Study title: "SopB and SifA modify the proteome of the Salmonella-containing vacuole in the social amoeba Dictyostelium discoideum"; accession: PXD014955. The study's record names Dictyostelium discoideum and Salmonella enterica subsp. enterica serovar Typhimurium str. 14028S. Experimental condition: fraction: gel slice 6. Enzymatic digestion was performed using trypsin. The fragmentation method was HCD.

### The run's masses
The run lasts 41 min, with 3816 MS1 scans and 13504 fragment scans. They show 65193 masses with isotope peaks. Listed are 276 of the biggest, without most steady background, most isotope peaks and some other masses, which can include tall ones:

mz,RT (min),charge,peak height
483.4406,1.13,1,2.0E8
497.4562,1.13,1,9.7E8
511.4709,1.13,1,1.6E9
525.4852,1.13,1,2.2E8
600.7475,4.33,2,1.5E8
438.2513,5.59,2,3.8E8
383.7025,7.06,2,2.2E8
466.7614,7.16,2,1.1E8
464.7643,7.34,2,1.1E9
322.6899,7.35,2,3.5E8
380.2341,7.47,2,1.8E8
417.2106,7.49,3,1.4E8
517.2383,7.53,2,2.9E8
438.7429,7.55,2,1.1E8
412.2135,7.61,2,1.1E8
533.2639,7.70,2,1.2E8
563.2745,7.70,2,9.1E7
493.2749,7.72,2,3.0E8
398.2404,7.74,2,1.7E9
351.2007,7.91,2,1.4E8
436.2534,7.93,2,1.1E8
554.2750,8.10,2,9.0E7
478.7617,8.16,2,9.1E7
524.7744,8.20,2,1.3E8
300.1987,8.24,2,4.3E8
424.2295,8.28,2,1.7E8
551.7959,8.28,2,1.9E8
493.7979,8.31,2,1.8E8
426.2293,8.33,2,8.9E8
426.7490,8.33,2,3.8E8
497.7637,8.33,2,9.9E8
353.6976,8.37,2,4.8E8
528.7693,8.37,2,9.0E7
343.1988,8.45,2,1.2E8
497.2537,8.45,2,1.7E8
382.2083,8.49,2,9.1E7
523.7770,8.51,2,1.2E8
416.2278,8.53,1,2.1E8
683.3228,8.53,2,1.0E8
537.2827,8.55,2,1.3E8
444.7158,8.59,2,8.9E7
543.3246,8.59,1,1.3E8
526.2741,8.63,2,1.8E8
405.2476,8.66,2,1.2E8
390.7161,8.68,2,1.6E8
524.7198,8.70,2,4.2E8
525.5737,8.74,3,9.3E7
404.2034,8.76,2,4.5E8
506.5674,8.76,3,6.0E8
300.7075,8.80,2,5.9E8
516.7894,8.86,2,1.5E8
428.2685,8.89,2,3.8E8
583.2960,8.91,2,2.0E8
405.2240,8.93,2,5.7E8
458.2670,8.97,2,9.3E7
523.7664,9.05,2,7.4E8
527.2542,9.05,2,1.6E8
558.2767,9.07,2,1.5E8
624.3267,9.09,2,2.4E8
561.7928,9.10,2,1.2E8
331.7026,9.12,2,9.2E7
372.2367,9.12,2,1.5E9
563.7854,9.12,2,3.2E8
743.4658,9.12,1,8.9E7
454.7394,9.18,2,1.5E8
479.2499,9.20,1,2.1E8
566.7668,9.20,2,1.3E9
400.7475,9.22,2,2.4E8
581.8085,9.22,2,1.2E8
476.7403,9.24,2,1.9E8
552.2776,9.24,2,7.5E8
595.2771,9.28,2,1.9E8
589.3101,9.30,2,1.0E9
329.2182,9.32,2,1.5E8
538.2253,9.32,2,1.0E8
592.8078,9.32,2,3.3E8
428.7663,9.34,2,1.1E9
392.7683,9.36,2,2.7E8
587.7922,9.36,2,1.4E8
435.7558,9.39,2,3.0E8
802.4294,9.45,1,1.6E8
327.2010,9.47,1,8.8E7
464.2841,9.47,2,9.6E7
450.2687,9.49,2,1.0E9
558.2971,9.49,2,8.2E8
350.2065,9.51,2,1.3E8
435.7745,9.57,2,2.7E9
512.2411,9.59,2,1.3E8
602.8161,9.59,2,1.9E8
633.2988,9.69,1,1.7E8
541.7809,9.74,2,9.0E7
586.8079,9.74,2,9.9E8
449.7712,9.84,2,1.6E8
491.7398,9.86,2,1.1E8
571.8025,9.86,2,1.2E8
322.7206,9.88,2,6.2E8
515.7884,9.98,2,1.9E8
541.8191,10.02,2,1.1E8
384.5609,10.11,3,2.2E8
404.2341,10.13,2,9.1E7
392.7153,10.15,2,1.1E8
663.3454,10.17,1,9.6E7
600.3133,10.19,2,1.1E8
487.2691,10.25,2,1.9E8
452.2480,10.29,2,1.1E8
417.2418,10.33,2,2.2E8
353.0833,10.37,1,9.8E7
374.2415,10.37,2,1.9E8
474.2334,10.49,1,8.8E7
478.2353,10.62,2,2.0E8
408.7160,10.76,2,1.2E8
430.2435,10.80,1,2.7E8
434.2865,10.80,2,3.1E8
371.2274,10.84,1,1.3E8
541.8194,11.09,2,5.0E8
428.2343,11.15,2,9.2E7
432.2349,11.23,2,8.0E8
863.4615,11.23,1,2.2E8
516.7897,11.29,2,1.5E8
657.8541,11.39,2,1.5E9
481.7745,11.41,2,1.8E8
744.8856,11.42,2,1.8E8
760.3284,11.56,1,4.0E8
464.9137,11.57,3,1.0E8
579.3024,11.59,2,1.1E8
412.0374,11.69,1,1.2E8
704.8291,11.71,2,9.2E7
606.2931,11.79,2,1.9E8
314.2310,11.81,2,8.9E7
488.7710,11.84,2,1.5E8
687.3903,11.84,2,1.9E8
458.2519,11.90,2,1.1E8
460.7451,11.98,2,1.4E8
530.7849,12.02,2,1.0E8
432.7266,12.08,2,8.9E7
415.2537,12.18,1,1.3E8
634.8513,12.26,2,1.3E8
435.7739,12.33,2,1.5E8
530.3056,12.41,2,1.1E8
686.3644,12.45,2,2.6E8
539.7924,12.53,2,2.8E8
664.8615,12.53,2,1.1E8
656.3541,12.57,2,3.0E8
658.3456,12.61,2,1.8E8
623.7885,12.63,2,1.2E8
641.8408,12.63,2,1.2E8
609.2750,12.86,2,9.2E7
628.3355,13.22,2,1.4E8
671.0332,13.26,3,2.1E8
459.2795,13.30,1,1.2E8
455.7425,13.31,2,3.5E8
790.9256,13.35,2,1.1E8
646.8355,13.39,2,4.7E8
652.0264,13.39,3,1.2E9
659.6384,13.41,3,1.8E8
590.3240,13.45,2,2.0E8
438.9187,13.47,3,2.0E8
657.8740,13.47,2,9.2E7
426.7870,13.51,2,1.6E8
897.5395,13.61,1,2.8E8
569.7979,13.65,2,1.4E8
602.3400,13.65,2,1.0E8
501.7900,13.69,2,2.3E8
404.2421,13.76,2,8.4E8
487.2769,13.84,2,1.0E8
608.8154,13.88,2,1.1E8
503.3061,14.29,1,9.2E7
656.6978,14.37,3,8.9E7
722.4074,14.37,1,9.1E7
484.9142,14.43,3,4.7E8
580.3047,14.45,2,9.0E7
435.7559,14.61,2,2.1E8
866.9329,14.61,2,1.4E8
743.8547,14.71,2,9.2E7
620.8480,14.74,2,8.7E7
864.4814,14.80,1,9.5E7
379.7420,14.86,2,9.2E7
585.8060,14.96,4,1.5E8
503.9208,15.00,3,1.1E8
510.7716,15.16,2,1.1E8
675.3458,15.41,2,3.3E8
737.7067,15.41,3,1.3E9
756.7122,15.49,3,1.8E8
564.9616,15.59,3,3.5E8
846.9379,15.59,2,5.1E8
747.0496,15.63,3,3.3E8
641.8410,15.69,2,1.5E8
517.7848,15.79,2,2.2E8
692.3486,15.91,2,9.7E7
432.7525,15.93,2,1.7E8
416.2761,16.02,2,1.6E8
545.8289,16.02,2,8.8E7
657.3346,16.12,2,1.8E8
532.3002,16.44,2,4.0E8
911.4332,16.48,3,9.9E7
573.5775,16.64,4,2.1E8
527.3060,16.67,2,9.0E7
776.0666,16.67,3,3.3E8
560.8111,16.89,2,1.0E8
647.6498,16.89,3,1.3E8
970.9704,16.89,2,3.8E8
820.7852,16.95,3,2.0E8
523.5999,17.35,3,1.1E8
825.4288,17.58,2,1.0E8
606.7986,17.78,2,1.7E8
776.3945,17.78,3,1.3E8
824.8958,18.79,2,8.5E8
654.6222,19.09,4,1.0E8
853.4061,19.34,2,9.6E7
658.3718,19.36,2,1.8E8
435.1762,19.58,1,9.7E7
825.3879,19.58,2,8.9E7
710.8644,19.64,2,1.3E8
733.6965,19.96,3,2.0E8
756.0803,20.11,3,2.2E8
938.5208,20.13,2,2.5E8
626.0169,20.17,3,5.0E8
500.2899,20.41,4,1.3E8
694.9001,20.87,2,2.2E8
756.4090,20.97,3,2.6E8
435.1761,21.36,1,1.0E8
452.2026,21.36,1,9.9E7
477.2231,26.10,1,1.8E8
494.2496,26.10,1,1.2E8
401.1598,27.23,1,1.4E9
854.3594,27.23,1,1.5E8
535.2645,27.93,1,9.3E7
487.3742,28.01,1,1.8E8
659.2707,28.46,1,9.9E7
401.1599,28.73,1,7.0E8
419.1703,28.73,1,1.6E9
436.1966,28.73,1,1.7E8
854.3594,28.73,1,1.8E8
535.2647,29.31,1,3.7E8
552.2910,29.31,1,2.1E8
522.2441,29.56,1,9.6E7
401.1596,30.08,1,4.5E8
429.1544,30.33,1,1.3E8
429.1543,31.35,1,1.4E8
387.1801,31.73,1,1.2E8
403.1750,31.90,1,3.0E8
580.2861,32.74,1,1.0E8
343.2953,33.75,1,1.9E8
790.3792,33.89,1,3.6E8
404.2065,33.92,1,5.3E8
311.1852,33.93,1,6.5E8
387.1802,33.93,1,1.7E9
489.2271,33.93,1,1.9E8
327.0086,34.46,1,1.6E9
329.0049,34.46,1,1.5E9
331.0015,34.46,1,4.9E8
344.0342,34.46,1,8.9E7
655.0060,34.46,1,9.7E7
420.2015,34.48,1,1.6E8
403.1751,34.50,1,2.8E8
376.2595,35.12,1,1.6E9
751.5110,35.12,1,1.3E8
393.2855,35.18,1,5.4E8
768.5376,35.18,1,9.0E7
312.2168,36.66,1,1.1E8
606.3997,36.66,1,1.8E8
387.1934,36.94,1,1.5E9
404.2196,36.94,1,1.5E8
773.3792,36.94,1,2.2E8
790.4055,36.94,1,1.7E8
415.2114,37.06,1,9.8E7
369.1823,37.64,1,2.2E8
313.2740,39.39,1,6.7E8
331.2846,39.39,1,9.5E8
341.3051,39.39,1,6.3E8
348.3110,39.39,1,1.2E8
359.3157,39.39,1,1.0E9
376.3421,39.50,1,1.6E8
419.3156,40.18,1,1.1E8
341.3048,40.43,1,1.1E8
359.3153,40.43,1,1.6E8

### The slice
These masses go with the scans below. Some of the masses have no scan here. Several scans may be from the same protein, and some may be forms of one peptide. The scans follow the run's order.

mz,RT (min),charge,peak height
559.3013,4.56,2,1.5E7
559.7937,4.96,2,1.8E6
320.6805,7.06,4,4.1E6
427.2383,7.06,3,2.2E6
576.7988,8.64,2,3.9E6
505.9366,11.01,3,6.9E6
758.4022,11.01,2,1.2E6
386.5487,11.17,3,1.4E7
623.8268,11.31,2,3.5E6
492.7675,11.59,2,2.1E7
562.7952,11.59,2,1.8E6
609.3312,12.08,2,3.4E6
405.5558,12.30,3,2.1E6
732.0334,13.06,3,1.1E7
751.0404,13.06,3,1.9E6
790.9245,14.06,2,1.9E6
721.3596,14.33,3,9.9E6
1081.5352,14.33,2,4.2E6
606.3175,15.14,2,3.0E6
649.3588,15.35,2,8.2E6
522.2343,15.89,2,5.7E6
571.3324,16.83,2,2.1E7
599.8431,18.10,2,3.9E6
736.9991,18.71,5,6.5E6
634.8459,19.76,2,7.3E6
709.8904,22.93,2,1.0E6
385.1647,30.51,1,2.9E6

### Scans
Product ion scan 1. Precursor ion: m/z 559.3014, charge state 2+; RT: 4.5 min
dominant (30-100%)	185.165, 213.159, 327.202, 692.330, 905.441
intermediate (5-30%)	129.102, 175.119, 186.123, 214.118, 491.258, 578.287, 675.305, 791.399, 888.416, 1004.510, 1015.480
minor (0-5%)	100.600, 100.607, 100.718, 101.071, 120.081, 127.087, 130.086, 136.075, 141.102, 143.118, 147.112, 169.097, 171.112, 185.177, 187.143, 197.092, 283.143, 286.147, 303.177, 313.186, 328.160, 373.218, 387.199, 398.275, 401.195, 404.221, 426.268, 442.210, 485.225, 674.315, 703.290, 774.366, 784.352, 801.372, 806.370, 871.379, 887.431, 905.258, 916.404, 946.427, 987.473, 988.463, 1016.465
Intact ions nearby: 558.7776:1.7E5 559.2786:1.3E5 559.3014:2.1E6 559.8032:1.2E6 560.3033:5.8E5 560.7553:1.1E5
Fragment ions:
- 905.441: y8
- 185.165: a2
- 692.330: y6
- 213.159: b2
- 327.202: b3
- 791.399: y7
- 186.123: int(VN-CO)
- 578.287: y5
- 214.118: int(VN)
- 888.416: y8-NH3
- 1004.510: y9
- 175.119: y1
- 491.258: y4
- 675.305: y6-NH3
- 398.275: a4
- 774.366: y7-NH3
- 426.268: b4
- 328.160: int(NVN)
- 674.315: y6-H2O
- 404.221: y3
- 286.147: y2-NH3
- 887.431: y8-H2O
- 303.177: y2
- 313.186: int(VNV)
- 387.199: y3-NH3
- 101.071: Imm-Q
Potential peptides:
#1 IVNVNSSTQR, 0.99
From: Eukaryotic translation initiation factor 3 subunit M (eif3m, Q54KZ8)

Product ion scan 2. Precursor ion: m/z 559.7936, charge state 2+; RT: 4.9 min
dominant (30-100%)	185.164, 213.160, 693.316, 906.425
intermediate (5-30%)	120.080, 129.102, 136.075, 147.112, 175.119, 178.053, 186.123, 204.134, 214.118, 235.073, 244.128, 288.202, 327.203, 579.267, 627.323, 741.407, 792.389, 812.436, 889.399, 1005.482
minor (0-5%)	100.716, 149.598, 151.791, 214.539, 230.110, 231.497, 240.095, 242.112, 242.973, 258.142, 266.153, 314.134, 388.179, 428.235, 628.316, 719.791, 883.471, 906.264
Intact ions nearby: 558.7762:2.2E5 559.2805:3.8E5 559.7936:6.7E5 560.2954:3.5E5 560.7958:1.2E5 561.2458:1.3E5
Compared with scan 1, the neutral mass is about 0.98 Da heavier. Recurring here: that scan's b2, b3 and y1. Shifted by that mass: that scan's y5 to 579.267, y6 to 693.316, y7 to 792.389, y8 to 906.425.
Fragment ions:
- 906.425: y8
- 185.164: a2
- 693.316: y6
- 213.160: b2
- 327.203: b3
- 792.389: y7
- 175.119: y1
- 186.123: int(VN-CO)
- 214.118: int(VN)
- 579.267: y5
- 889.399: y8-NH3
- 388.179: y3-NH3
Potential peptides:
#1 IVNVNSSTQ(+0.98)R, 0.95
From: Eukaryotic translation initiation factor 3 subunit M (eif3m, Q54KZ8)

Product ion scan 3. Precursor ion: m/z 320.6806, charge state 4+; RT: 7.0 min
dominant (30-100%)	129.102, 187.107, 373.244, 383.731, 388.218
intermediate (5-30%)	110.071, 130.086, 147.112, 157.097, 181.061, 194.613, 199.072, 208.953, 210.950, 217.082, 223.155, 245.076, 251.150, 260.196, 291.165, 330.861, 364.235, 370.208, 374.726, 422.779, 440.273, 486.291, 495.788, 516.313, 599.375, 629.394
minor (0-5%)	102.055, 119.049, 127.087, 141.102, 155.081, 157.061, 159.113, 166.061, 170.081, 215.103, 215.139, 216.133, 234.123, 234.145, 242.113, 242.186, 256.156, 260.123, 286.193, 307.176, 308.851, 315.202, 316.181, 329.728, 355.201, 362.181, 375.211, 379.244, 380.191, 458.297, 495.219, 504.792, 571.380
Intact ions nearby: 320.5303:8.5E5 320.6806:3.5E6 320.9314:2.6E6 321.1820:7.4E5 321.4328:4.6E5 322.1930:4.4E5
Fragment ions:
- 129.102: a2
- 187.107: int(VD-CO)
- 388.218: y4
- 383.731: y7^2
- 110.071: Imm-H
- 217.082: int(DE-CO)
- 251.150: int(IH)
- 147.112: y1
- 440.273: y8^2
- 245.076: int(DE)
- 194.613: y4^2
- 130.086: y1-NH3
- 629.394: y6
- 223.155: int(IH-CO)
- 516.313: y5
- 291.165: y3
- 157.097: b2
- 374.726: y7-H2O^2
- 364.235: int(IHI)
- 370.208: y4-H2O
- 495.788: y9-H2O^2
- 362.181: int(EIH-H2O)
- 495.219: int(DEIH)
- 234.145: y2
- 102.055: Imm-E
- 242.113: int(PGS)
- 380.191: int(EIH)
- 316.181: prec-H2O^4
- 375.211: y10^3
- 379.244: int(HIK)
- 216.133: y2-H2O
- 155.081: int(PG)
- 242.186: int(IK)
- 256.156: y7^3
- 215.103: int(VD)
- 504.792: y9^2
- 315.202: y6^2
- 127.087: int(PG-CO)
Potential peptides:
#1 GVDEIHIKPGSK, 0.99
From: rRNA 2'-O-methyltransferase fibrillarin (fbl, Q55CW0)

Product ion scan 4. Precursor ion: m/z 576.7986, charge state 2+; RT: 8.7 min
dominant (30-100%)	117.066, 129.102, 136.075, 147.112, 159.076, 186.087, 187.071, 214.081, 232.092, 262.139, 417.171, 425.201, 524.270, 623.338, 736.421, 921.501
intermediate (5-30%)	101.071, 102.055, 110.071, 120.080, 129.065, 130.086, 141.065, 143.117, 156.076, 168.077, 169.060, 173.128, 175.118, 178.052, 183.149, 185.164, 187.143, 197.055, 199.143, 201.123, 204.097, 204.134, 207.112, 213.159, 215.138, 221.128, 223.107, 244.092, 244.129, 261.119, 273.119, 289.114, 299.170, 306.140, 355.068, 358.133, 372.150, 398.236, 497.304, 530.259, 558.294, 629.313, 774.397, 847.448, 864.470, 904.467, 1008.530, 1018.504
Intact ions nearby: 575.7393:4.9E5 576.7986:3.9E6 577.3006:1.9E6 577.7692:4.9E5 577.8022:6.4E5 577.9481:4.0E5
Fragment ions:
- 186.087: int(GQ)
- 425.201: y3
- 921.501: y8
- 117.066: a1
- 524.270: y4
- 147.112: y1
- 214.081: b2-H2O
- 136.075: Imm-Y
- 262.139: y2
- 623.338: y5
- 736.421: y6
- 129.102: y1-H2O
- 232.092: b2
- 417.171: b4
- 530.259: b5
- 204.097: a2
- 1008.530: y9
- 130.086: y1-NH3
- 299.170: int(GQI)
- 101.071: Imm-Q
- 398.236: int(GQIV)
- 847.448: y7-NH3
- 213.159: int(IV)
- 261.119: a3
- 289.114: b3
- 244.129: y2-H2O
- 904.467: y8-NH3
- 199.143: int(VV)
- 273.119: int(SGQ)
- 185.164: int(IV-CO)
Potential peptides:
#1 (+57.02)-SSGQIVVYDK, 0.85
#2 something unlisted, 0.15
From: Comitin (comA, Q03380)

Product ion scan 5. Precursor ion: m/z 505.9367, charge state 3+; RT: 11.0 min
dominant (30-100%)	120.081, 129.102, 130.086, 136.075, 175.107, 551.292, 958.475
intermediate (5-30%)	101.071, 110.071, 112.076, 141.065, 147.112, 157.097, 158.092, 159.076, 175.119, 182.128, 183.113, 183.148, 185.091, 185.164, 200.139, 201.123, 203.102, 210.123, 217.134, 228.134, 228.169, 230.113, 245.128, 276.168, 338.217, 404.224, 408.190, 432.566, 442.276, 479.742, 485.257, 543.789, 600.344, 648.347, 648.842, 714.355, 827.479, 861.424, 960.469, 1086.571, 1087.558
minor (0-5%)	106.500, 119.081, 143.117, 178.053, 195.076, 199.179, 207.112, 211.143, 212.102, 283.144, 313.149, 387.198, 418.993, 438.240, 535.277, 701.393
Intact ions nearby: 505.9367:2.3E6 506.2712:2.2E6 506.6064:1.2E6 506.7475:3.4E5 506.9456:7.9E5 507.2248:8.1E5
Fragment ions:
- 958.475: y7
- 120.081: Imm-F
- 136.075: Imm-Y
- 551.292: y4
- 175.107: a2
- 714.355: y5
- 648.842: y10-NH3^2
- 203.102: b2
- 200.139: int(QV-CO)
- 101.071: Imm-Q
- 648.347: y10-H2O^2
- 404.224: y3
- 543.789: y8^2
- 479.742: y7^2
- 230.113: int(TQ)
- 185.091: b2-H2O
- 175.119: y1
- 1086.571: y8
- 861.424: y6
- 228.134: int(QV)
- 228.169: int(VK)
- 217.134: int(PF-CO)
- 245.128: int(PF)
- 276.168: y2
- 158.092: y1-NH3
- 408.190: int(PFY)
- 313.149: b3-H2O
- 212.102: int(TQ-H2O)
- 535.277: y8-NH3^2
- 387.198: y3-NH3
Potential peptides:
#1 TTQVKPFYFQTR, 0.99
From: Eukaryotic translation initiation factor 3 subunit M (eif3m, Q54KZ8)

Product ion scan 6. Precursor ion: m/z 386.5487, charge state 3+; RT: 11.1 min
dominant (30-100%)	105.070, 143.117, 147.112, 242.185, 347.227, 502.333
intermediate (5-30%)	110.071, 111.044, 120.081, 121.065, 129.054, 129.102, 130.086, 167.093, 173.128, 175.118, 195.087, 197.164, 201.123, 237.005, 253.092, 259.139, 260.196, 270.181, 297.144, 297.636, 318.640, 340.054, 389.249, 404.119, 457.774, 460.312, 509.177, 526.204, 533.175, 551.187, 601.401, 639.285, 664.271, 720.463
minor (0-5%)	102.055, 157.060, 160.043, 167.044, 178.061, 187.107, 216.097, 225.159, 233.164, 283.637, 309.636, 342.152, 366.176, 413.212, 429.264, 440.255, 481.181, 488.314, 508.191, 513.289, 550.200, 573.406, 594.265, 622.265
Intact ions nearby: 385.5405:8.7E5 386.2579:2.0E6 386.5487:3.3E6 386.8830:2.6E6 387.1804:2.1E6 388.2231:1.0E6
Fragment ions:
- 147.112: y1
- 242.185: y2-H2O
- 347.227: y3
- 460.312: y4
- 129.102: y1-H2O
- 130.086: y1-NH3
- 120.081: Imm-F
- 260.196: y2
- 110.071: Imm-H
- 457.774: y8^2
- 720.463: y6
- 513.289: y9-H2O^2
- 102.055: Imm-E
- 429.264: y7^2
- 342.152: int(GHF)
- 216.097: a2
Potential peptides:
#1 NEGHFIISIK, 0.99
From: rRNA 2'-O-methyltransferase fibrillarin (fbl, Q55CW0)

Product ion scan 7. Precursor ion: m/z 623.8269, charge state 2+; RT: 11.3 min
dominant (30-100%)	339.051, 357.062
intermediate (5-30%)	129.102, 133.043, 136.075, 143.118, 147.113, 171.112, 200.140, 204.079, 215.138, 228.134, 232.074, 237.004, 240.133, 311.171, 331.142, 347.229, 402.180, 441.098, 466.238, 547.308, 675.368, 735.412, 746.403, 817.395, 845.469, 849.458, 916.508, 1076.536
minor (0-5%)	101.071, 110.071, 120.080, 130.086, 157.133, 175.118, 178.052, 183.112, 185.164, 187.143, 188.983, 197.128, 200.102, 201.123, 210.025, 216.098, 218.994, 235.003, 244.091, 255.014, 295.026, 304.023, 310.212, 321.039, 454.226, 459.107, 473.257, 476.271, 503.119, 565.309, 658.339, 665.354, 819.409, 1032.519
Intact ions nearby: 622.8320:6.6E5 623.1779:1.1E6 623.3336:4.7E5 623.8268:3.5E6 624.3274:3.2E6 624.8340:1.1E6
Fragment ions:
- 746.403: y7
- 133.043: Imm-C(cam)
- 143.118: a2
- 845.469: y8
- 331.142: b3
- 916.508: y9
- 171.112: b2
- 129.102: y1-H2O
- 147.113: y1
- 547.308: y5
- 402.180: b4
- 675.368: y6
- 347.229: y3
- 1076.536: y10
- 476.271: y4
- 101.071: Imm-Q
- 130.086: y1-NH3
- 658.339: y6-NH3
Potential peptides:
#1 GLC(+57.02)AVAQAESLK, 0.99
From: Small ribosomal subunit protein uS3 (rps3, P90526)

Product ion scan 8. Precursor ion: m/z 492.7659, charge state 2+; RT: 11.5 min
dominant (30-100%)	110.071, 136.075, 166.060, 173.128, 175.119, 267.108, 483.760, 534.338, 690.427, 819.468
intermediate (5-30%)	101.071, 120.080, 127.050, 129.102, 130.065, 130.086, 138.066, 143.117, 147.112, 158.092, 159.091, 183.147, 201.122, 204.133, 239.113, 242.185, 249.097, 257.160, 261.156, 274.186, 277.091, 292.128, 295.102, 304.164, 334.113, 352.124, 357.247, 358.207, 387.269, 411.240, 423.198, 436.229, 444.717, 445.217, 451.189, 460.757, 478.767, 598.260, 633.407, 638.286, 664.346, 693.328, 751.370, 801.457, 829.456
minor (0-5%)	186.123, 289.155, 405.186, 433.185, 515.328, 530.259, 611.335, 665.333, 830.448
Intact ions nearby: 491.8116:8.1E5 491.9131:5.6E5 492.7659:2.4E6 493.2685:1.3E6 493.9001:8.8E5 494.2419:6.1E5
Fragment ions:
- 110.071: Imm-H
- 166.060: b1
- 690.427: y6
- 483.760: prec-H2O^2
- 819.468: y7
- 175.119: y1
- 534.338: y4
- 267.108: a2
- 120.080: Imm-F
- 352.124: b3
- 295.102: b2
- 138.066: a1
- 423.198: a4
- 633.407: y5
- 277.091: b2-H2O
- 451.189: b4
- 257.160: y2-NH3
- 387.269: y3
- 158.092: y1-NH3
- 274.186: y2
- 598.260: b5
- 304.164: int(GVF)
- 693.328: b6-H2O
- 334.113: b3-H2O
- 801.457: y7-H2O
- 433.185: b4-H2O
Potential peptides:
#1 (+27.99)-HEGVFIVR, 0.90
From: rRNA 2'-O-methyltransferase fibrillarin (fbl, Q55CW0)

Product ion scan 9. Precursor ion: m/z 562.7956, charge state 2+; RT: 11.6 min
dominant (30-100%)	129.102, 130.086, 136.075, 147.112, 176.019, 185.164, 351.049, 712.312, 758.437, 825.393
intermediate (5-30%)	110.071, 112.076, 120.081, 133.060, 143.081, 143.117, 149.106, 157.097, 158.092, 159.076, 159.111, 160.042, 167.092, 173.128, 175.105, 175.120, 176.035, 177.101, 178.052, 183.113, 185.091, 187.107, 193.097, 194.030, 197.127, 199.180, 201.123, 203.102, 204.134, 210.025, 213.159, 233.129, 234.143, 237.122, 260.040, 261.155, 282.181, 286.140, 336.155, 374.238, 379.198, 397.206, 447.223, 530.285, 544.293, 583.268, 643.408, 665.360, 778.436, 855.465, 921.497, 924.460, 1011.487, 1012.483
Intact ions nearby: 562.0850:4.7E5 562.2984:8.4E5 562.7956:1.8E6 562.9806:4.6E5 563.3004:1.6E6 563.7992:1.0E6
Fragment ions:
- 136.075: Imm-Y
- 130.086: y1-NH3
- 129.102: y1-H2O
- 825.393: y7
- 147.112: y1
- 712.312: y6
- 173.128: a2
- 201.123: b2
- 282.181: b3-H2O
- 583.268: y5
- 924.460: y8
- 397.206: y3
- 1012.483: y9+i
- 1011.487: y9
- 234.143: y2
- 183.113: b2-H2O
- 379.198: y3-H2O
Potential peptides:
#1 LSVLEADYSK, 0.99
From: SH3 domain-containing protein (DDB_G0271812, Q55AN3)

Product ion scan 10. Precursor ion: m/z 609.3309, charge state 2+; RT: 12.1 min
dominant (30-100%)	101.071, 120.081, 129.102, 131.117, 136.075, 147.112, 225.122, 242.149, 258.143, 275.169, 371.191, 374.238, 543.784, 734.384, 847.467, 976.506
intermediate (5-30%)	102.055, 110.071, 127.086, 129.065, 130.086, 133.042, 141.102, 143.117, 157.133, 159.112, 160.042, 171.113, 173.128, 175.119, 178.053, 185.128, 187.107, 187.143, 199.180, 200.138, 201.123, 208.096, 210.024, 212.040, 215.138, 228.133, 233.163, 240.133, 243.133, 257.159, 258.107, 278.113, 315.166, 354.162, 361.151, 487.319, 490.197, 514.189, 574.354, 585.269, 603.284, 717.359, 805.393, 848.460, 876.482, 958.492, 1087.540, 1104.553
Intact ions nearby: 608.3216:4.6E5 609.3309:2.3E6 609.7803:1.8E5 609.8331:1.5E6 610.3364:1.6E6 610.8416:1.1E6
Fragment ions:
- 976.506: y8
- 242.149: b2
- 129.102: y1-H2O
- 734.384: y6
- 147.112: y1
- 847.467: y7
- 543.784: y9-H2O^2
- 371.191: b3
- 258.143: y2-NH3
- 225.122: b2-NH3
- 275.169: y2
- 374.238: y3
- 101.071: Imm-Q
- 130.086: y1-NH3
- 215.138: int(EL-CO)
- 574.354: y5
- 173.128: int(SL-CO)
- 257.159: y2-H2O
- 201.123: int(SL)
- 1087.540: y9-NH3
- 228.133: int(VQ)
- 258.107: int(QE)
- 354.162: b3-NH3
- 200.138: int(VQ-CO)
- 243.133: int(EL)
- 958.492: y8-H2O
- 133.042: Imm-C(cam)
- 361.151: int(LC(+57.02)S)
- 487.319: y4
- 490.197: int(ELC(+57.02)S)
- 717.359: y6-NH3
- 102.055: Imm-E
Potential peptides:
#1 IQELC(+57.02)SLVQK, 0.99
From: Small ribosomal subunit protein uS3 (rps3, P90526)

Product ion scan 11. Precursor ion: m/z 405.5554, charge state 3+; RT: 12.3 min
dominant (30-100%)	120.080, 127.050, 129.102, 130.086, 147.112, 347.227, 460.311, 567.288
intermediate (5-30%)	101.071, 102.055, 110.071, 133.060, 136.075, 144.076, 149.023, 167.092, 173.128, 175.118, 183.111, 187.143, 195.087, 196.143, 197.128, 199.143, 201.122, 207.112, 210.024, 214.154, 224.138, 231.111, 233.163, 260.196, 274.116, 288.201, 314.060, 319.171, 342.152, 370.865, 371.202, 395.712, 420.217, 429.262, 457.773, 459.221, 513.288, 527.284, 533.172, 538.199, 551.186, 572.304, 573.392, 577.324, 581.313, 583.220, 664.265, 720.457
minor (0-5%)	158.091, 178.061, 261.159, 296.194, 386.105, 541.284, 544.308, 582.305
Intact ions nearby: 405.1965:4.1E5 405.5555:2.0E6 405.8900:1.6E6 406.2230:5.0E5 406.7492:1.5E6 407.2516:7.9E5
Fragment ions:
- 120.080: Imm-F
- 147.112: y1
- 347.227: y3
- 129.102: y1-H2O
- 130.086: y1-NH3
- 460.311: y4
- 110.071: Imm-H
- 720.457: y6
- 173.128: int(IS-CO)
- 260.196: y2
- 195.087: int(GH)
- 429.262: y7^2
- 183.111: int(IS-H2O)
- 201.122: int(IS)
- 573.392: y5
- 513.288: y9-H2O^2
- 457.773: y8^2
- 233.163: int(FI-CO)
- 102.055: Imm-E
- 144.076: a1
- 342.152: int(GHF)
- 167.092: int(GH-CO)
- 261.159: int(FI)
Potential peptides:
#1 (+57.02)-NEGHFIISIK, 0.45
#2 NE(+57.02)GHFIISIK, 0.25
#3 something unlisted, 0.30
From: rRNA 2'-O-methyltransferase fibrillarin (fbl, Q55CW0), if the peptide is right

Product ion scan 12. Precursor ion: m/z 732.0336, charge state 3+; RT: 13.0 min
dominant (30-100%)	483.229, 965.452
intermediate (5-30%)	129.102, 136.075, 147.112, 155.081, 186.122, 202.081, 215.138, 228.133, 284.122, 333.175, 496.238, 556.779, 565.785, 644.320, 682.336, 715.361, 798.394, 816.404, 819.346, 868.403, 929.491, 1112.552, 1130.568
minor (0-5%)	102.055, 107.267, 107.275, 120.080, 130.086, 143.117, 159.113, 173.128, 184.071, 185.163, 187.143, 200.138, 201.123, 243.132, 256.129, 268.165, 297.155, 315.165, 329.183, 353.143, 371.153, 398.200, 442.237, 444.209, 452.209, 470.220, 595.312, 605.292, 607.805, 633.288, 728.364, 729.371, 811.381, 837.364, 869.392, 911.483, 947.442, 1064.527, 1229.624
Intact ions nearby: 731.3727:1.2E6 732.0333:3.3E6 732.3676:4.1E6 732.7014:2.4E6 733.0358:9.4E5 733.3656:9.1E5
Fragment ions:
- 965.452: y9
- 483.229: y9^2
- 496.238: y4
- 129.102: y1-H2O
- 868.403: y8
- 284.122: int(PGE)
- 556.779: b11-H2O^2
- 1112.552: b11-H2O
- 186.122: b2
- 215.138: int(TL)
- 816.404: b8
- 682.336: y6
- 228.133: int(LN)
- 644.320: b6
- 929.491: b9
- 565.785: b11^2
- 798.394: b8-H2O
- 715.361: b7
- 202.081: int(NS)
- 155.081: int(PG)
- 147.112: y1
- 333.175: y3
- 1130.568: b11
- 136.075: Imm-Y
- 184.071: int(NS-H2O)
- 297.155: b3-H2O
- 200.138: int(LN-CO)
- 187.143: int(TL-CO)
- 371.153: int(PGES)
- 947.442: y9-H2O
- 811.381: y7
- 102.055: Imm-E
- 130.086: y1-NH3
- 1064.527: y10
- 201.123: int(SL)
- 595.312: y5
- 470.220: int(PGESV)
- 315.165: b3
- 173.128: int(SL-CO)
- 398.200: int(NSVP)
- 633.288: int(PGESVY)
- 911.483: b9-H2O
- 1229.624: b12
- 444.209: b4
- 329.183: int(TLN)
Potential peptides:
#1 GKEESLATLNSVPGESVYGEK, 0.99
From: rRNA 2'-O-methyltransferase fibrillarin (fbl, Q55CW0)

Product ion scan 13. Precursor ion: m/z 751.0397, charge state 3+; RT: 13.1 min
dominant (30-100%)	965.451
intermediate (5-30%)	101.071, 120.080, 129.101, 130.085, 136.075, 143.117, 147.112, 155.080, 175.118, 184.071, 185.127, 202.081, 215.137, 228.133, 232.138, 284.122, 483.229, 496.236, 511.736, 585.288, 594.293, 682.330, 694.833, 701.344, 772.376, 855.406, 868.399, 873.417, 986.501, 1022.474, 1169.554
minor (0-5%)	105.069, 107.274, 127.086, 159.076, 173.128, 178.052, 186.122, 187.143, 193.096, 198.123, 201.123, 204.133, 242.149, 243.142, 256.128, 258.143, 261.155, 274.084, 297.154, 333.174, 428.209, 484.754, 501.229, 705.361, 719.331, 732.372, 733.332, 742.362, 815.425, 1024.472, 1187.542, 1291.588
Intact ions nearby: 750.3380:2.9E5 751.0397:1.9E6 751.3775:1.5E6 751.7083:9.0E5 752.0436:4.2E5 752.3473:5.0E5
Fragment ions:
- 965.451: y9
- 483.229: y9^2
- 129.101: y1-H2O
- 585.288: b11-H2O^2
- 136.075: Imm-Y
- 496.236: y4
- 868.399: y8
- 701.344: b6
- 202.081: int(NS)
- 147.112: y1
- 215.137: int(TL)
- 873.417: b8
- 772.376: b7
- 682.330: y6
- 155.080: int(PG)
- 284.122: int(PGE)
- 130.085: y1-NH3
- 185.127: int(LA)
- 594.293: b11^2
- 986.501: b9
- 855.406: b8-H2O
- 228.133: int(LN)
- 184.071: int(NS-H2O)
- 258.143: y2-H2O
- 187.143: int(TL-CO)
- 186.122: b2
- 201.123: int(SL)
- 297.154: b3-H2O
- 173.128: int(SL-CO)
- 484.754: b9-H2O^2
- 501.229: b4
- 127.086: int(PG-CO)
- 428.209: b8-H2O^2
- 333.174: y3
Potential peptides:
#1 GKEE(+57.02)SLATLNSVPGESVYGEK, 0.50
#2 (+57.02)-GKEESLATLNSVPGESVYGEK, 0.15
#3 GKE(+57.02)ESLATLNSVPGESVYGEK, 0.05
#4 something unlisted, 0.30
From: rRNA 2'-O-methyltransferase fibrillarin (fbl, Q55CW0), if the peptide is right

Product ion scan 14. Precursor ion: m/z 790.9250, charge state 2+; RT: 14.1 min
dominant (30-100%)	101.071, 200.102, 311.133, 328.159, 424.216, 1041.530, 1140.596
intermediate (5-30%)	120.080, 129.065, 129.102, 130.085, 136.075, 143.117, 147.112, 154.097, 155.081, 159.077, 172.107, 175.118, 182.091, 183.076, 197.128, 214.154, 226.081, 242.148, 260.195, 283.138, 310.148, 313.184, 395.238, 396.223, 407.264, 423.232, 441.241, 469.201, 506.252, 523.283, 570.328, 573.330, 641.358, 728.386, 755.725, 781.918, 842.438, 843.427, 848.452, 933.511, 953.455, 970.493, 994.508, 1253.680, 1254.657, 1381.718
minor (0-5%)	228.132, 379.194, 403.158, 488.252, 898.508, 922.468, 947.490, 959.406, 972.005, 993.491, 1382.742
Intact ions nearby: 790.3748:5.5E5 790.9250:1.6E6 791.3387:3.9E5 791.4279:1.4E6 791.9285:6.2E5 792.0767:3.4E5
Fragment ions:
- 311.133: b3-NH3
- 1041.530: y9
- 328.159: b3
- 1140.596: y10
- 101.071: a1
- 424.216: b4-NH3
- 200.102: b2
- 136.075: Imm-Y
- 129.102: y1-H2O
- 147.112: y1
- 120.080: Imm-F
- 570.328: y4
- 310.148: b3-H2O
- 1253.680: y11
- 781.918: prec-H2O^2
- 182.091: b2-H2O
- 407.264: y3
- 172.107: a2
- 842.438: y7
- 970.493: y8
- 423.232: b4-H2O
- 260.195: y2
- 641.358: y5
- 523.283: b5-NH3
- 183.076: b2-NH3
- 441.241: b4
- 214.154: int(QI-CO)
- 242.148: int(QI)
- 728.386: y6
- 313.184: int(AQI)
- 159.077: int(SA)
- 130.085: y1-NH3
- 922.468: b9-H2O
Potential peptides:
#1 QAQIVAQNSAYFLK, 0.99
From: rRNA 2'-O-methyltransferase fibrillarin (fbl, Q55CW0)

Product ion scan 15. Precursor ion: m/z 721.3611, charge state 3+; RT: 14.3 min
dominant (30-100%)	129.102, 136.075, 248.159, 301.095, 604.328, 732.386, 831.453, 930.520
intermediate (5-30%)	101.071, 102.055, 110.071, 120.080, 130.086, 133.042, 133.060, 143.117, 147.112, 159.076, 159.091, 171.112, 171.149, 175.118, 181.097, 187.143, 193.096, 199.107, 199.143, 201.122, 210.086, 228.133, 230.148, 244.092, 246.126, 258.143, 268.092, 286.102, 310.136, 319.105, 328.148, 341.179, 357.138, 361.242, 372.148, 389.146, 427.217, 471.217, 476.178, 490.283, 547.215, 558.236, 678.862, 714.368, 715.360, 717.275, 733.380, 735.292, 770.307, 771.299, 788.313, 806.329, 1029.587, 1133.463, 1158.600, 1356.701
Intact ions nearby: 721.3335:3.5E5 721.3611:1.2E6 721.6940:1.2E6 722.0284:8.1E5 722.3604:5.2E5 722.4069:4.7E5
Fragment ions:
- 831.453: y7
- 930.520: y8
- 732.386: y6
- 604.328: y5
- 301.095: b3-H2O
- 129.102: y1-H2O
- 248.159: y2
- 310.136: int(PTE-H2O)
- 147.112: y1
- 133.042: Imm-C(cam)
- 328.148: int(PTE)
- 788.313: b8-H2O
- 319.105: b3
- 181.097: int(PT-H2O)
- 1029.587: y9
- 171.149: int(VV-CO)
- 130.086: y1-NH3
- 199.107: int(PT)
- 427.217: int(PTEV)
- 806.329: b8
- 228.133: int(VQ)
- 714.368: y6-H2O
- 244.092: int(NE)
- 1133.463: b11
- 102.055: Imm-E
- 389.146: int(C(+57.02)ID)
- 361.242: y3
- 372.148: int(QNE)
- 171.112: int(PT-CO)
- 101.071: Imm-Q
- 471.217: int(VQNE)
- 159.076: b2
- 547.215: b5
- 199.143: int(VV)
- 476.178: int(SC(+57.02)ID)
- 717.275: b7-H2O
- 230.148: y2-H2O
- 678.862: y12^2
- 490.283: y4
- 735.292: b7
Potential peptides:
#1 ASC(+57.02)IDSTAPTEVVVQNEITK, 0.99
From: rRNA 2'-O-methyltransferase fibrillarin (fbl, Q55CW0)

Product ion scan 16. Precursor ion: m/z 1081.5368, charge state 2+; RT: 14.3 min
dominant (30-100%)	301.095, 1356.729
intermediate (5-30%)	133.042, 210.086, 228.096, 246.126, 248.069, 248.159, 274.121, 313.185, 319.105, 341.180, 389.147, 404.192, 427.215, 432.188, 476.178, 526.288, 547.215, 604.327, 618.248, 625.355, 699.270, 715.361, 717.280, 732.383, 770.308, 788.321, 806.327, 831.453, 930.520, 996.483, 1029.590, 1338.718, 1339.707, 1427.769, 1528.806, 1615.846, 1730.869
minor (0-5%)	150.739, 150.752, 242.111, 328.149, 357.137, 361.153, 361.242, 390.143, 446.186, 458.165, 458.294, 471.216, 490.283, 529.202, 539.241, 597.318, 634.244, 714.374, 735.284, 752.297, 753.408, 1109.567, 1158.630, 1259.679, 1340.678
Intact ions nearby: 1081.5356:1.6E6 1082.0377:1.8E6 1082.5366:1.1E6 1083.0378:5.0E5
Same neutral mass as scan 15, at another charge and at about the same time. Shared peaks include scan 15's y2, y3, y4, y5, y6, y7, y8 and y9.
Fragment ions:
- 1356.729: y12
- 301.095: b3-H2O
- 319.105: b3
- 831.453: y7
- 1427.769: y13
- 389.147: int(C(+57.02)ID)
- 732.383: y6
- 133.042: Imm-C(cam)
- 930.520: y8
- 604.327: y5
- 476.178: int(SC(+57.02)ID)
- 547.215: b5
- 1029.590: y9
- 788.321: b8-H2O
- 248.159: y2
- 248.069: int(SC(+57.02))
- 526.288: int(PTEVV)
- 1528.806: y14
- 246.126: int(C(+57.02)I-CO)
- 427.215: int(PTEV)
- 715.361: y6-NH3
- 1730.869: y16
- 432.188: b4
- 1339.707: y12-NH3
- 274.121: int(C(+57.02)I)
- 625.355: int(PTEVVV)
- 1615.846: y15
- 806.327: b8
- 717.280: b7-H2O
- 404.192: a4
- 1338.718: y12-H2O
- 361.153: int(SC(+57.02)I)
- 1259.679: y11
- 361.242: y3
- 328.149: int(PTE)
- 1158.630: y10
- 529.202: b5-H2O
- 714.374: y6-H2O
- 490.283: y4
- 471.216: int(VQNE)
- 634.244: b6
Potential peptides:
#1 ASC(+57.02)IDSTAPTEVVVQNEITK, 0.99
From: rRNA 2'-O-methyltransferase fibrillarin (fbl, Q55CW0)

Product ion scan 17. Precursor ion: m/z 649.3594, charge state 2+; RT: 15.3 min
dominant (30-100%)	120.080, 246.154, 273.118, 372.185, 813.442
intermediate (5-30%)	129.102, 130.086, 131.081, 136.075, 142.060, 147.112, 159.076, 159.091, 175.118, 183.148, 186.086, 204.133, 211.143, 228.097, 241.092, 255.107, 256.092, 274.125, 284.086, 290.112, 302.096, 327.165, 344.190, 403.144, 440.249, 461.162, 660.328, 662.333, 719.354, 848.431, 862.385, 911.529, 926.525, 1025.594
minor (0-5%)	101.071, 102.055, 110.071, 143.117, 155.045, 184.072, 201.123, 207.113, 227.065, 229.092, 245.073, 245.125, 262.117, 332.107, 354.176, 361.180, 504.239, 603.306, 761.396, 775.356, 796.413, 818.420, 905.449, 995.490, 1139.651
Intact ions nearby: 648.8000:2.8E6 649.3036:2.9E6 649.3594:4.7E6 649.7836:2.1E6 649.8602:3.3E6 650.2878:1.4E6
Fragment ions:
- 813.442: y7
- 273.118: b2
- 372.185: b3
- 246.154: y2
- 926.525: y8
- 1025.594: y9
- 159.076: b1
- 131.081: a1
- 175.118: y1
- 256.092: b2-NH3
- 344.190: a3
- 183.148: int(IP-CO)
- 255.107: b2-H2O
- 211.143: int(IP)
- 603.306: y5
- 227.065: int(ED-H2O)
- 361.180: y3
- 245.073: int(ED)
- 796.413: y7-NH3
- 245.125: a2
- 102.055: Imm-E
- 354.176: b3-H2O
Potential peptides:
#1 (+57.02)-TNVIPIIEDAR, 0.85
#2 something unlisted, 0.15
From: rRNA 2'-O-methyltransferase fibrillarin (fbl, Q55CW0)

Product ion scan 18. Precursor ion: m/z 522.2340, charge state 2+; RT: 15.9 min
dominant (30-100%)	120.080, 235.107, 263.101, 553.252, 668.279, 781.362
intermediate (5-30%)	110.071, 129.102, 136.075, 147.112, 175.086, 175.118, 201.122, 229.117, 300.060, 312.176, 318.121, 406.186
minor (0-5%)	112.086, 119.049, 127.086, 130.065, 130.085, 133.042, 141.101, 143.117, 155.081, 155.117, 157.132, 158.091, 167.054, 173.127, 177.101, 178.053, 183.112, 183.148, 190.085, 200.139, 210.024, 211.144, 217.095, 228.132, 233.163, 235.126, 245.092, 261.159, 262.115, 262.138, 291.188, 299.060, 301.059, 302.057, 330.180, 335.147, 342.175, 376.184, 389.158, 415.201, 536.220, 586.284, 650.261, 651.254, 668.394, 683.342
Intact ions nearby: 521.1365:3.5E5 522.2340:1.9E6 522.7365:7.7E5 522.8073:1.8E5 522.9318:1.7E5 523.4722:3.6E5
Fragment ions:
- 235.107: a2
- 668.279: y5
- 553.252: y4
- 781.362: y6
- 263.101: b2
- 120.080: Imm-F
- 175.118: y1
- 406.186: y3
- 318.121: y2-NH3
- 201.122: int(ID-CO)
- 229.117: int(ID)
- 335.147: y2
- 376.184: b3
- 158.091: y1-NH3
- 233.163: int(FI-CO)
- 389.158: y3-NH3
- 112.086: Imm-R-NH3
- 133.042: Imm-C(cam)
- 245.092: b2-H2O
- 261.159: int(FI)
- 651.254: y5-NH3
Potential peptides:
#1 DFIDFAC(+57.02)R, 0.99
From: Small ribosomal subunit protein uS3 (rps3, P90526)

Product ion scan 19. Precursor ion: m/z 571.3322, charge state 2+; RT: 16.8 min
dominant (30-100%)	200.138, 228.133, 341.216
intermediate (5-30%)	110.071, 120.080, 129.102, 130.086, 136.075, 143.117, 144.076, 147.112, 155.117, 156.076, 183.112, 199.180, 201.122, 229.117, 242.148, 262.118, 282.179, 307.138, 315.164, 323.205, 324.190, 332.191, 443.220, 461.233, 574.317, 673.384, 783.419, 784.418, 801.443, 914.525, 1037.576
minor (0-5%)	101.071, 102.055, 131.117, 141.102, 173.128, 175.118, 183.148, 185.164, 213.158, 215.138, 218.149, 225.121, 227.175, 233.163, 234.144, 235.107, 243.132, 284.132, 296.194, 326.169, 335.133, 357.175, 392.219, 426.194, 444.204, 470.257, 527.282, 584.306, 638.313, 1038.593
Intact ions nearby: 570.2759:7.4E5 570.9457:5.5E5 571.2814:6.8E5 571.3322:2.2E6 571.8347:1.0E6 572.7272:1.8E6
Fragment ions:
- 200.138: a2
- 228.133: b2
- 341.216: b3
- 673.384: y6
- 914.525: y8
- 574.317: y5
- 784.418: y7-NH3
- 801.443: y7
- 332.191: y3
- 461.233: y4
- 242.148: int(LQ)
- 147.112: y1
- 129.102: y1-H2O
- 199.180: int(LL-CO)
- 324.190: b3-NH3
- 201.122: y2-NH3
- 315.164: y3-NH3
- 443.220: y4-H2O
- 323.205: b3-H2O
- 130.086: y1-NH3
- 218.149: y2
- 392.219: y7-H2O^2
- 225.121: int(IE-H2O)
- 215.138: int(IE-CO)
- 101.071: Imm-Q
- 102.055: Imm-E
- 227.175: int(LL)
- 185.164: int(VI-CO)
- 357.175: int(IEN)
- 444.204: y4-NH3
- 243.132: int(IE)
- 213.158: int(VI)
- 470.257: int(QVIE)
Potential peptides:
#1 NLLQVIENAK, 0.99
From: Eukaryotic translation initiation factor 3 subunit M (eif3m, Q54KZ8)

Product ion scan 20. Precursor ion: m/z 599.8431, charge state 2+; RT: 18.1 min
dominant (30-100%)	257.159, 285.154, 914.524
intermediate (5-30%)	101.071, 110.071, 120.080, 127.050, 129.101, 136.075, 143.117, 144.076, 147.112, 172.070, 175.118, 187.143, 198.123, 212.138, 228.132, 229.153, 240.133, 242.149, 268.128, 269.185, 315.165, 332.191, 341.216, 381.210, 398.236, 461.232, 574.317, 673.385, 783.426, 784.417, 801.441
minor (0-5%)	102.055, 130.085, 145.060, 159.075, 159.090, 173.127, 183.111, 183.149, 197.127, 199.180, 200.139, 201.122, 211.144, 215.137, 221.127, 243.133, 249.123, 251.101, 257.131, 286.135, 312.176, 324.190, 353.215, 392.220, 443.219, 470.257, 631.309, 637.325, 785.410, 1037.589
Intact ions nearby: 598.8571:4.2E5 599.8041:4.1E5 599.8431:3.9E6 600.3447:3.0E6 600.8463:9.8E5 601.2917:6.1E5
Compared with scan 19, this peptide measures about 57.02 Da heavier. The peaks in common include that scan's y1, y3, y4, y5, y6, y7 and y8. Moved by the same mass: scan 19's b2 to 285.154, b3 to 398.236.
Fragment ions:
- 257.159: a2
- 285.154: b2
- 914.524: y8
- 172.070: b1
- 801.441: y7
- 144.076: a1
- 784.417: y7-NH3
- 574.317: y5
- 673.385: y6
- 332.191: y3
- 461.232: y4
- 242.149: int(LQ)
- 129.101: y1-H2O
- 341.216: int(LQV)
- 268.128: b2-NH3
- 147.112: y1
- 101.071: Imm-Q
- 398.236: b3
- 228.132: int(QV)
- 315.165: y3-NH3
- 783.426: y7-H2O
- 381.210: b3-NH3
- 130.085: y1-NH3
- 243.133: int(IE)
- 201.122: y2-NH3
- 200.139: y2-H2O
- 470.257: int(QVIE)
- 392.220: y7-H2O^2
- 215.137: int(IE-CO)
- 443.219: y4-H2O
- 102.055: Imm-E
Potential peptides:
#1 (+57.02)-NLLQVIENAK, 0.85
#2 something unlisted, 0.15
From: Eukaryotic translation initiation factor 3 subunit M (eif3m, Q54KZ8)

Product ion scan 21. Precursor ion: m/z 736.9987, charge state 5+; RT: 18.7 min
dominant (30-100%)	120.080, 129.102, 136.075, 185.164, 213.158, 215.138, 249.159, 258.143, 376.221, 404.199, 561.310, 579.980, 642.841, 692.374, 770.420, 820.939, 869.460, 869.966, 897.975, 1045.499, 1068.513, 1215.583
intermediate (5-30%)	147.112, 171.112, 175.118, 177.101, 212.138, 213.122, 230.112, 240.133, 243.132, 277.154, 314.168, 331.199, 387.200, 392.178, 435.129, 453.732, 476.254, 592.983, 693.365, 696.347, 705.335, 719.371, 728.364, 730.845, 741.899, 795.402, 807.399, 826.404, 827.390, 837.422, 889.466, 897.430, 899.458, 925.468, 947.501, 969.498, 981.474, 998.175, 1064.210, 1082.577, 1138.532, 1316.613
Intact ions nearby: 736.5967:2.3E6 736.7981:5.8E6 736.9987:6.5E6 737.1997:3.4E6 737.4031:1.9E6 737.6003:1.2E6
Fragment ions:
- 642.841: y11^2
- 897.975: y17^2
- 136.075: Imm-Y
- 770.420: y14^2
- 692.374: y12^2
- 213.158: b2
- 561.310: y10^2
- 185.164: a2
- 869.966: y16^2+i
- 376.221: b3
- 249.159: int(LY-CO)
- 869.460: y16^2
- 215.138: int(TI)
- 579.980: y16^3
- 258.143: int(TGV)
- 820.939: y15^2
- 243.132: int(IE)
- 240.133: int(TGV-H2O)
- 230.112: int(AAS)
- 277.154: int(LY)
- 741.899: y13^2
- 947.501: y18^2
- 889.466: y17-NH3^2
- 476.254: y8^2
- 171.112: int(IG)
- 1064.210: y32^3
- 175.118: y1
Potential peptides:
#1 VLYIGAASGTTISHVSDIVGPTGVVYGIELSHRPGR picked at isotope +2, 0.90
From: rRNA 2'-O-methyltransferase fibrillarin (fbl, Q55CW0)

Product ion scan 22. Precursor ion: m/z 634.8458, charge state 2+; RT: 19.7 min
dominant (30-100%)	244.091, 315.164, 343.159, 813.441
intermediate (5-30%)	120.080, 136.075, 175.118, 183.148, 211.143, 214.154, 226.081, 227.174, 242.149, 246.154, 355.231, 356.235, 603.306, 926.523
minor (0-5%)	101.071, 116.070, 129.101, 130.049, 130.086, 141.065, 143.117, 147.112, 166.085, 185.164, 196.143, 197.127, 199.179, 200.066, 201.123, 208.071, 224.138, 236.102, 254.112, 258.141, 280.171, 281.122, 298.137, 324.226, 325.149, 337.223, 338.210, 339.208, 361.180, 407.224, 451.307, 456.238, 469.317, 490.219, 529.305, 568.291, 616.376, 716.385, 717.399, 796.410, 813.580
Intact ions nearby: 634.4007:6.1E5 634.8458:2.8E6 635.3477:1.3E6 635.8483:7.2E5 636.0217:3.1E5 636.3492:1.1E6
Relative to scan 17, this peptide measures about 29.03 Da lighter. The peaks in common include scan 17's y1, y2, y3, y5, y7 and y8. Shifted by that mass: scan 17's b1 to 130.049, b2 to 244.091, b3 to 343.159.
Fragment ions:
- 813.441: y7
- 343.159: b3
- 315.164: a3
- 244.091: b2
- 246.154: y2
- 926.523: y8
- 226.081: b2-H2O
- 175.118: y1
- 603.306: y5
- 227.174: int(II)
- 183.148: int(IP-CO)
- 211.143: int(IP)
- 199.179: int(II-CO)
- 407.224: y7^2
- 325.149: b3-H2O
- 796.410: y7-NH3
- 361.180: y3
- 716.385: y6
- 490.219: y4
- 568.291: int(PIIED)
- 456.238: b4
- 324.226: int(IPI)
- 130.049: b1
Potential peptides:
#1 (+27.99)-TNVIPIIEDAR, 0.85
#2 something unlisted, 0.15
From: rRNA 2'-O-methyltransferase fibrillarin (fbl, Q55CW0)

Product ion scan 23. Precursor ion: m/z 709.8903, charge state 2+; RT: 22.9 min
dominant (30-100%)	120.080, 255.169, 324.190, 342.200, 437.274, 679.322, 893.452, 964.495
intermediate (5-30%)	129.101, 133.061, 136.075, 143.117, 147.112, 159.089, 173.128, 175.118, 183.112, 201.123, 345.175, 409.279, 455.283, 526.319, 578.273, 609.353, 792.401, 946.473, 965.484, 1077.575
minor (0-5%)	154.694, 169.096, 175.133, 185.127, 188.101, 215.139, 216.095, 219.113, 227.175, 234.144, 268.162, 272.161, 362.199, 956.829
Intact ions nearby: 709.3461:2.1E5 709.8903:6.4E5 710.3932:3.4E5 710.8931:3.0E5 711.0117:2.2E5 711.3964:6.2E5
Fragment ions:
- 324.190: b3-H2O
- 437.274: b4-H2O
- 679.322: y6
- 893.452: y8
- 964.495: y9
- 255.169: b2
- 342.200: b3
- 792.401: y7
- 455.283: b4
- 578.273: y5
- 147.112: y1
- 201.123: int(LS)
- 129.101: y1-H2O
- 173.128: int(LS-CO)
- 609.353: b6-H2O
- 526.319: b5
- 946.473: y9-H2O
- 1077.575: y10
- 345.175: y3-NH3
- 183.112: int(LS-H2O)
- 234.144: y2
- 227.175: a2
- 272.161: int(SLA)
- 362.199: y3
- 215.139: int(TL)
- 185.127: int(LA)
- 188.101: int(QS-CO)
- 216.095: int(QS)
Potential peptides:
#1 (+27.99)-LLSLATLTSEQSK, 0.90
From: Eukaryotic translation initiation factor 3 subunit M (eif3m, Q54KZ8)

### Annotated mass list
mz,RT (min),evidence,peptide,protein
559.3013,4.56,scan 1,IVNVNSSTQR,eif3m
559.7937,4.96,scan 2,IVNVNSSTQ(+0.98)R,eif3m
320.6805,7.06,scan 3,GVDEIHIKPGSK,fbl
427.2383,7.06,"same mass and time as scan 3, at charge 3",GVDEIHIKPGSK,fbl
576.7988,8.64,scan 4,(+57.02)-SSGQIVVYDK,comA
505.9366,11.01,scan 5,TTQVKPFYFQTR,eif3m
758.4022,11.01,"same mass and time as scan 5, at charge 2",TTQVKPFYFQTR,eif3m
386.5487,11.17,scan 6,NEGHFIISIK,fbl
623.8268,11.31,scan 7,GLC(+57.02)AVAQAESLK,rps3
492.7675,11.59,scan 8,(+27.99)-HEGVFIVR,fbl
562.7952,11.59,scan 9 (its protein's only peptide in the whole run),LSVLEADYSK,SH3 domain-containing protein (Q55AN3) (rests on one peptide)
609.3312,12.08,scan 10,IQELC(+57.02)SLVQK,rps3
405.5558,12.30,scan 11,(+57.02)-NEGHFIISIK (only a guess),"fbl, if the peptide is right"
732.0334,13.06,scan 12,GKEESLATLNSVPGESVYGEK,fbl
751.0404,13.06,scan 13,GKEE(+57.02)SLATLNSVPGESVYGEK (only a guess),"fbl, if the peptide is right"
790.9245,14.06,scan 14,QAQIVAQNSAYFLK,fbl
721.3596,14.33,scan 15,ASC(+57.02)IDSTAPTEVVVQNEITK,fbl
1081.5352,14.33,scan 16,ASC(+57.02)IDSTAPTEVVVQNEITK,fbl
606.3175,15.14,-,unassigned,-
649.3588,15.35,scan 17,(+57.02)-TNVIPIIEDAR,fbl
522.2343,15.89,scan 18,DFIDFAC(+57.02)R,rps3
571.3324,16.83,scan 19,NLLQVIENAK,eif3m
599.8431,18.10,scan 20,(+57.02)-NLLQVIENAK,eif3m
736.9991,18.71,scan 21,VLYIGAASGTTISHVSDIVGPTGVVYGIELSHRPGR picked at isotope +2,fbl
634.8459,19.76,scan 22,(+27.99)-TNVIPIIEDAR,fbl
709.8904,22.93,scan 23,(+27.99)-LLSLATLTSEQSK,eif3m
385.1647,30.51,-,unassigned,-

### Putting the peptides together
- Scans 1, 2, 5, 19, 20 and 23: 4 peptides of Eukaryotic translation initiation factor 3 subunit M (eif3m, Q54KZ8). These scans cover residues 296-308, 348-357 and 380-401 of its 401 residues.
- Scans 3, 6, 8, 12, 14, 15, 16, 17, 21 and 22: 8 peptides of rRNA 2'-O-methyltransferase fibrillarin (fbl, Q55CW0). These scans cover residues 105-133, 163-210, 220-230 and 254-297 of its 334 residues. Scans 11 and 13 may belong here too.
- Scans 7, 10 and 18: 3 peptides of Small ribosomal subunit protein uS3 (rps3, P90526). These scans cover residues 69-78, 98-109 and 169-176 of its 218 residues.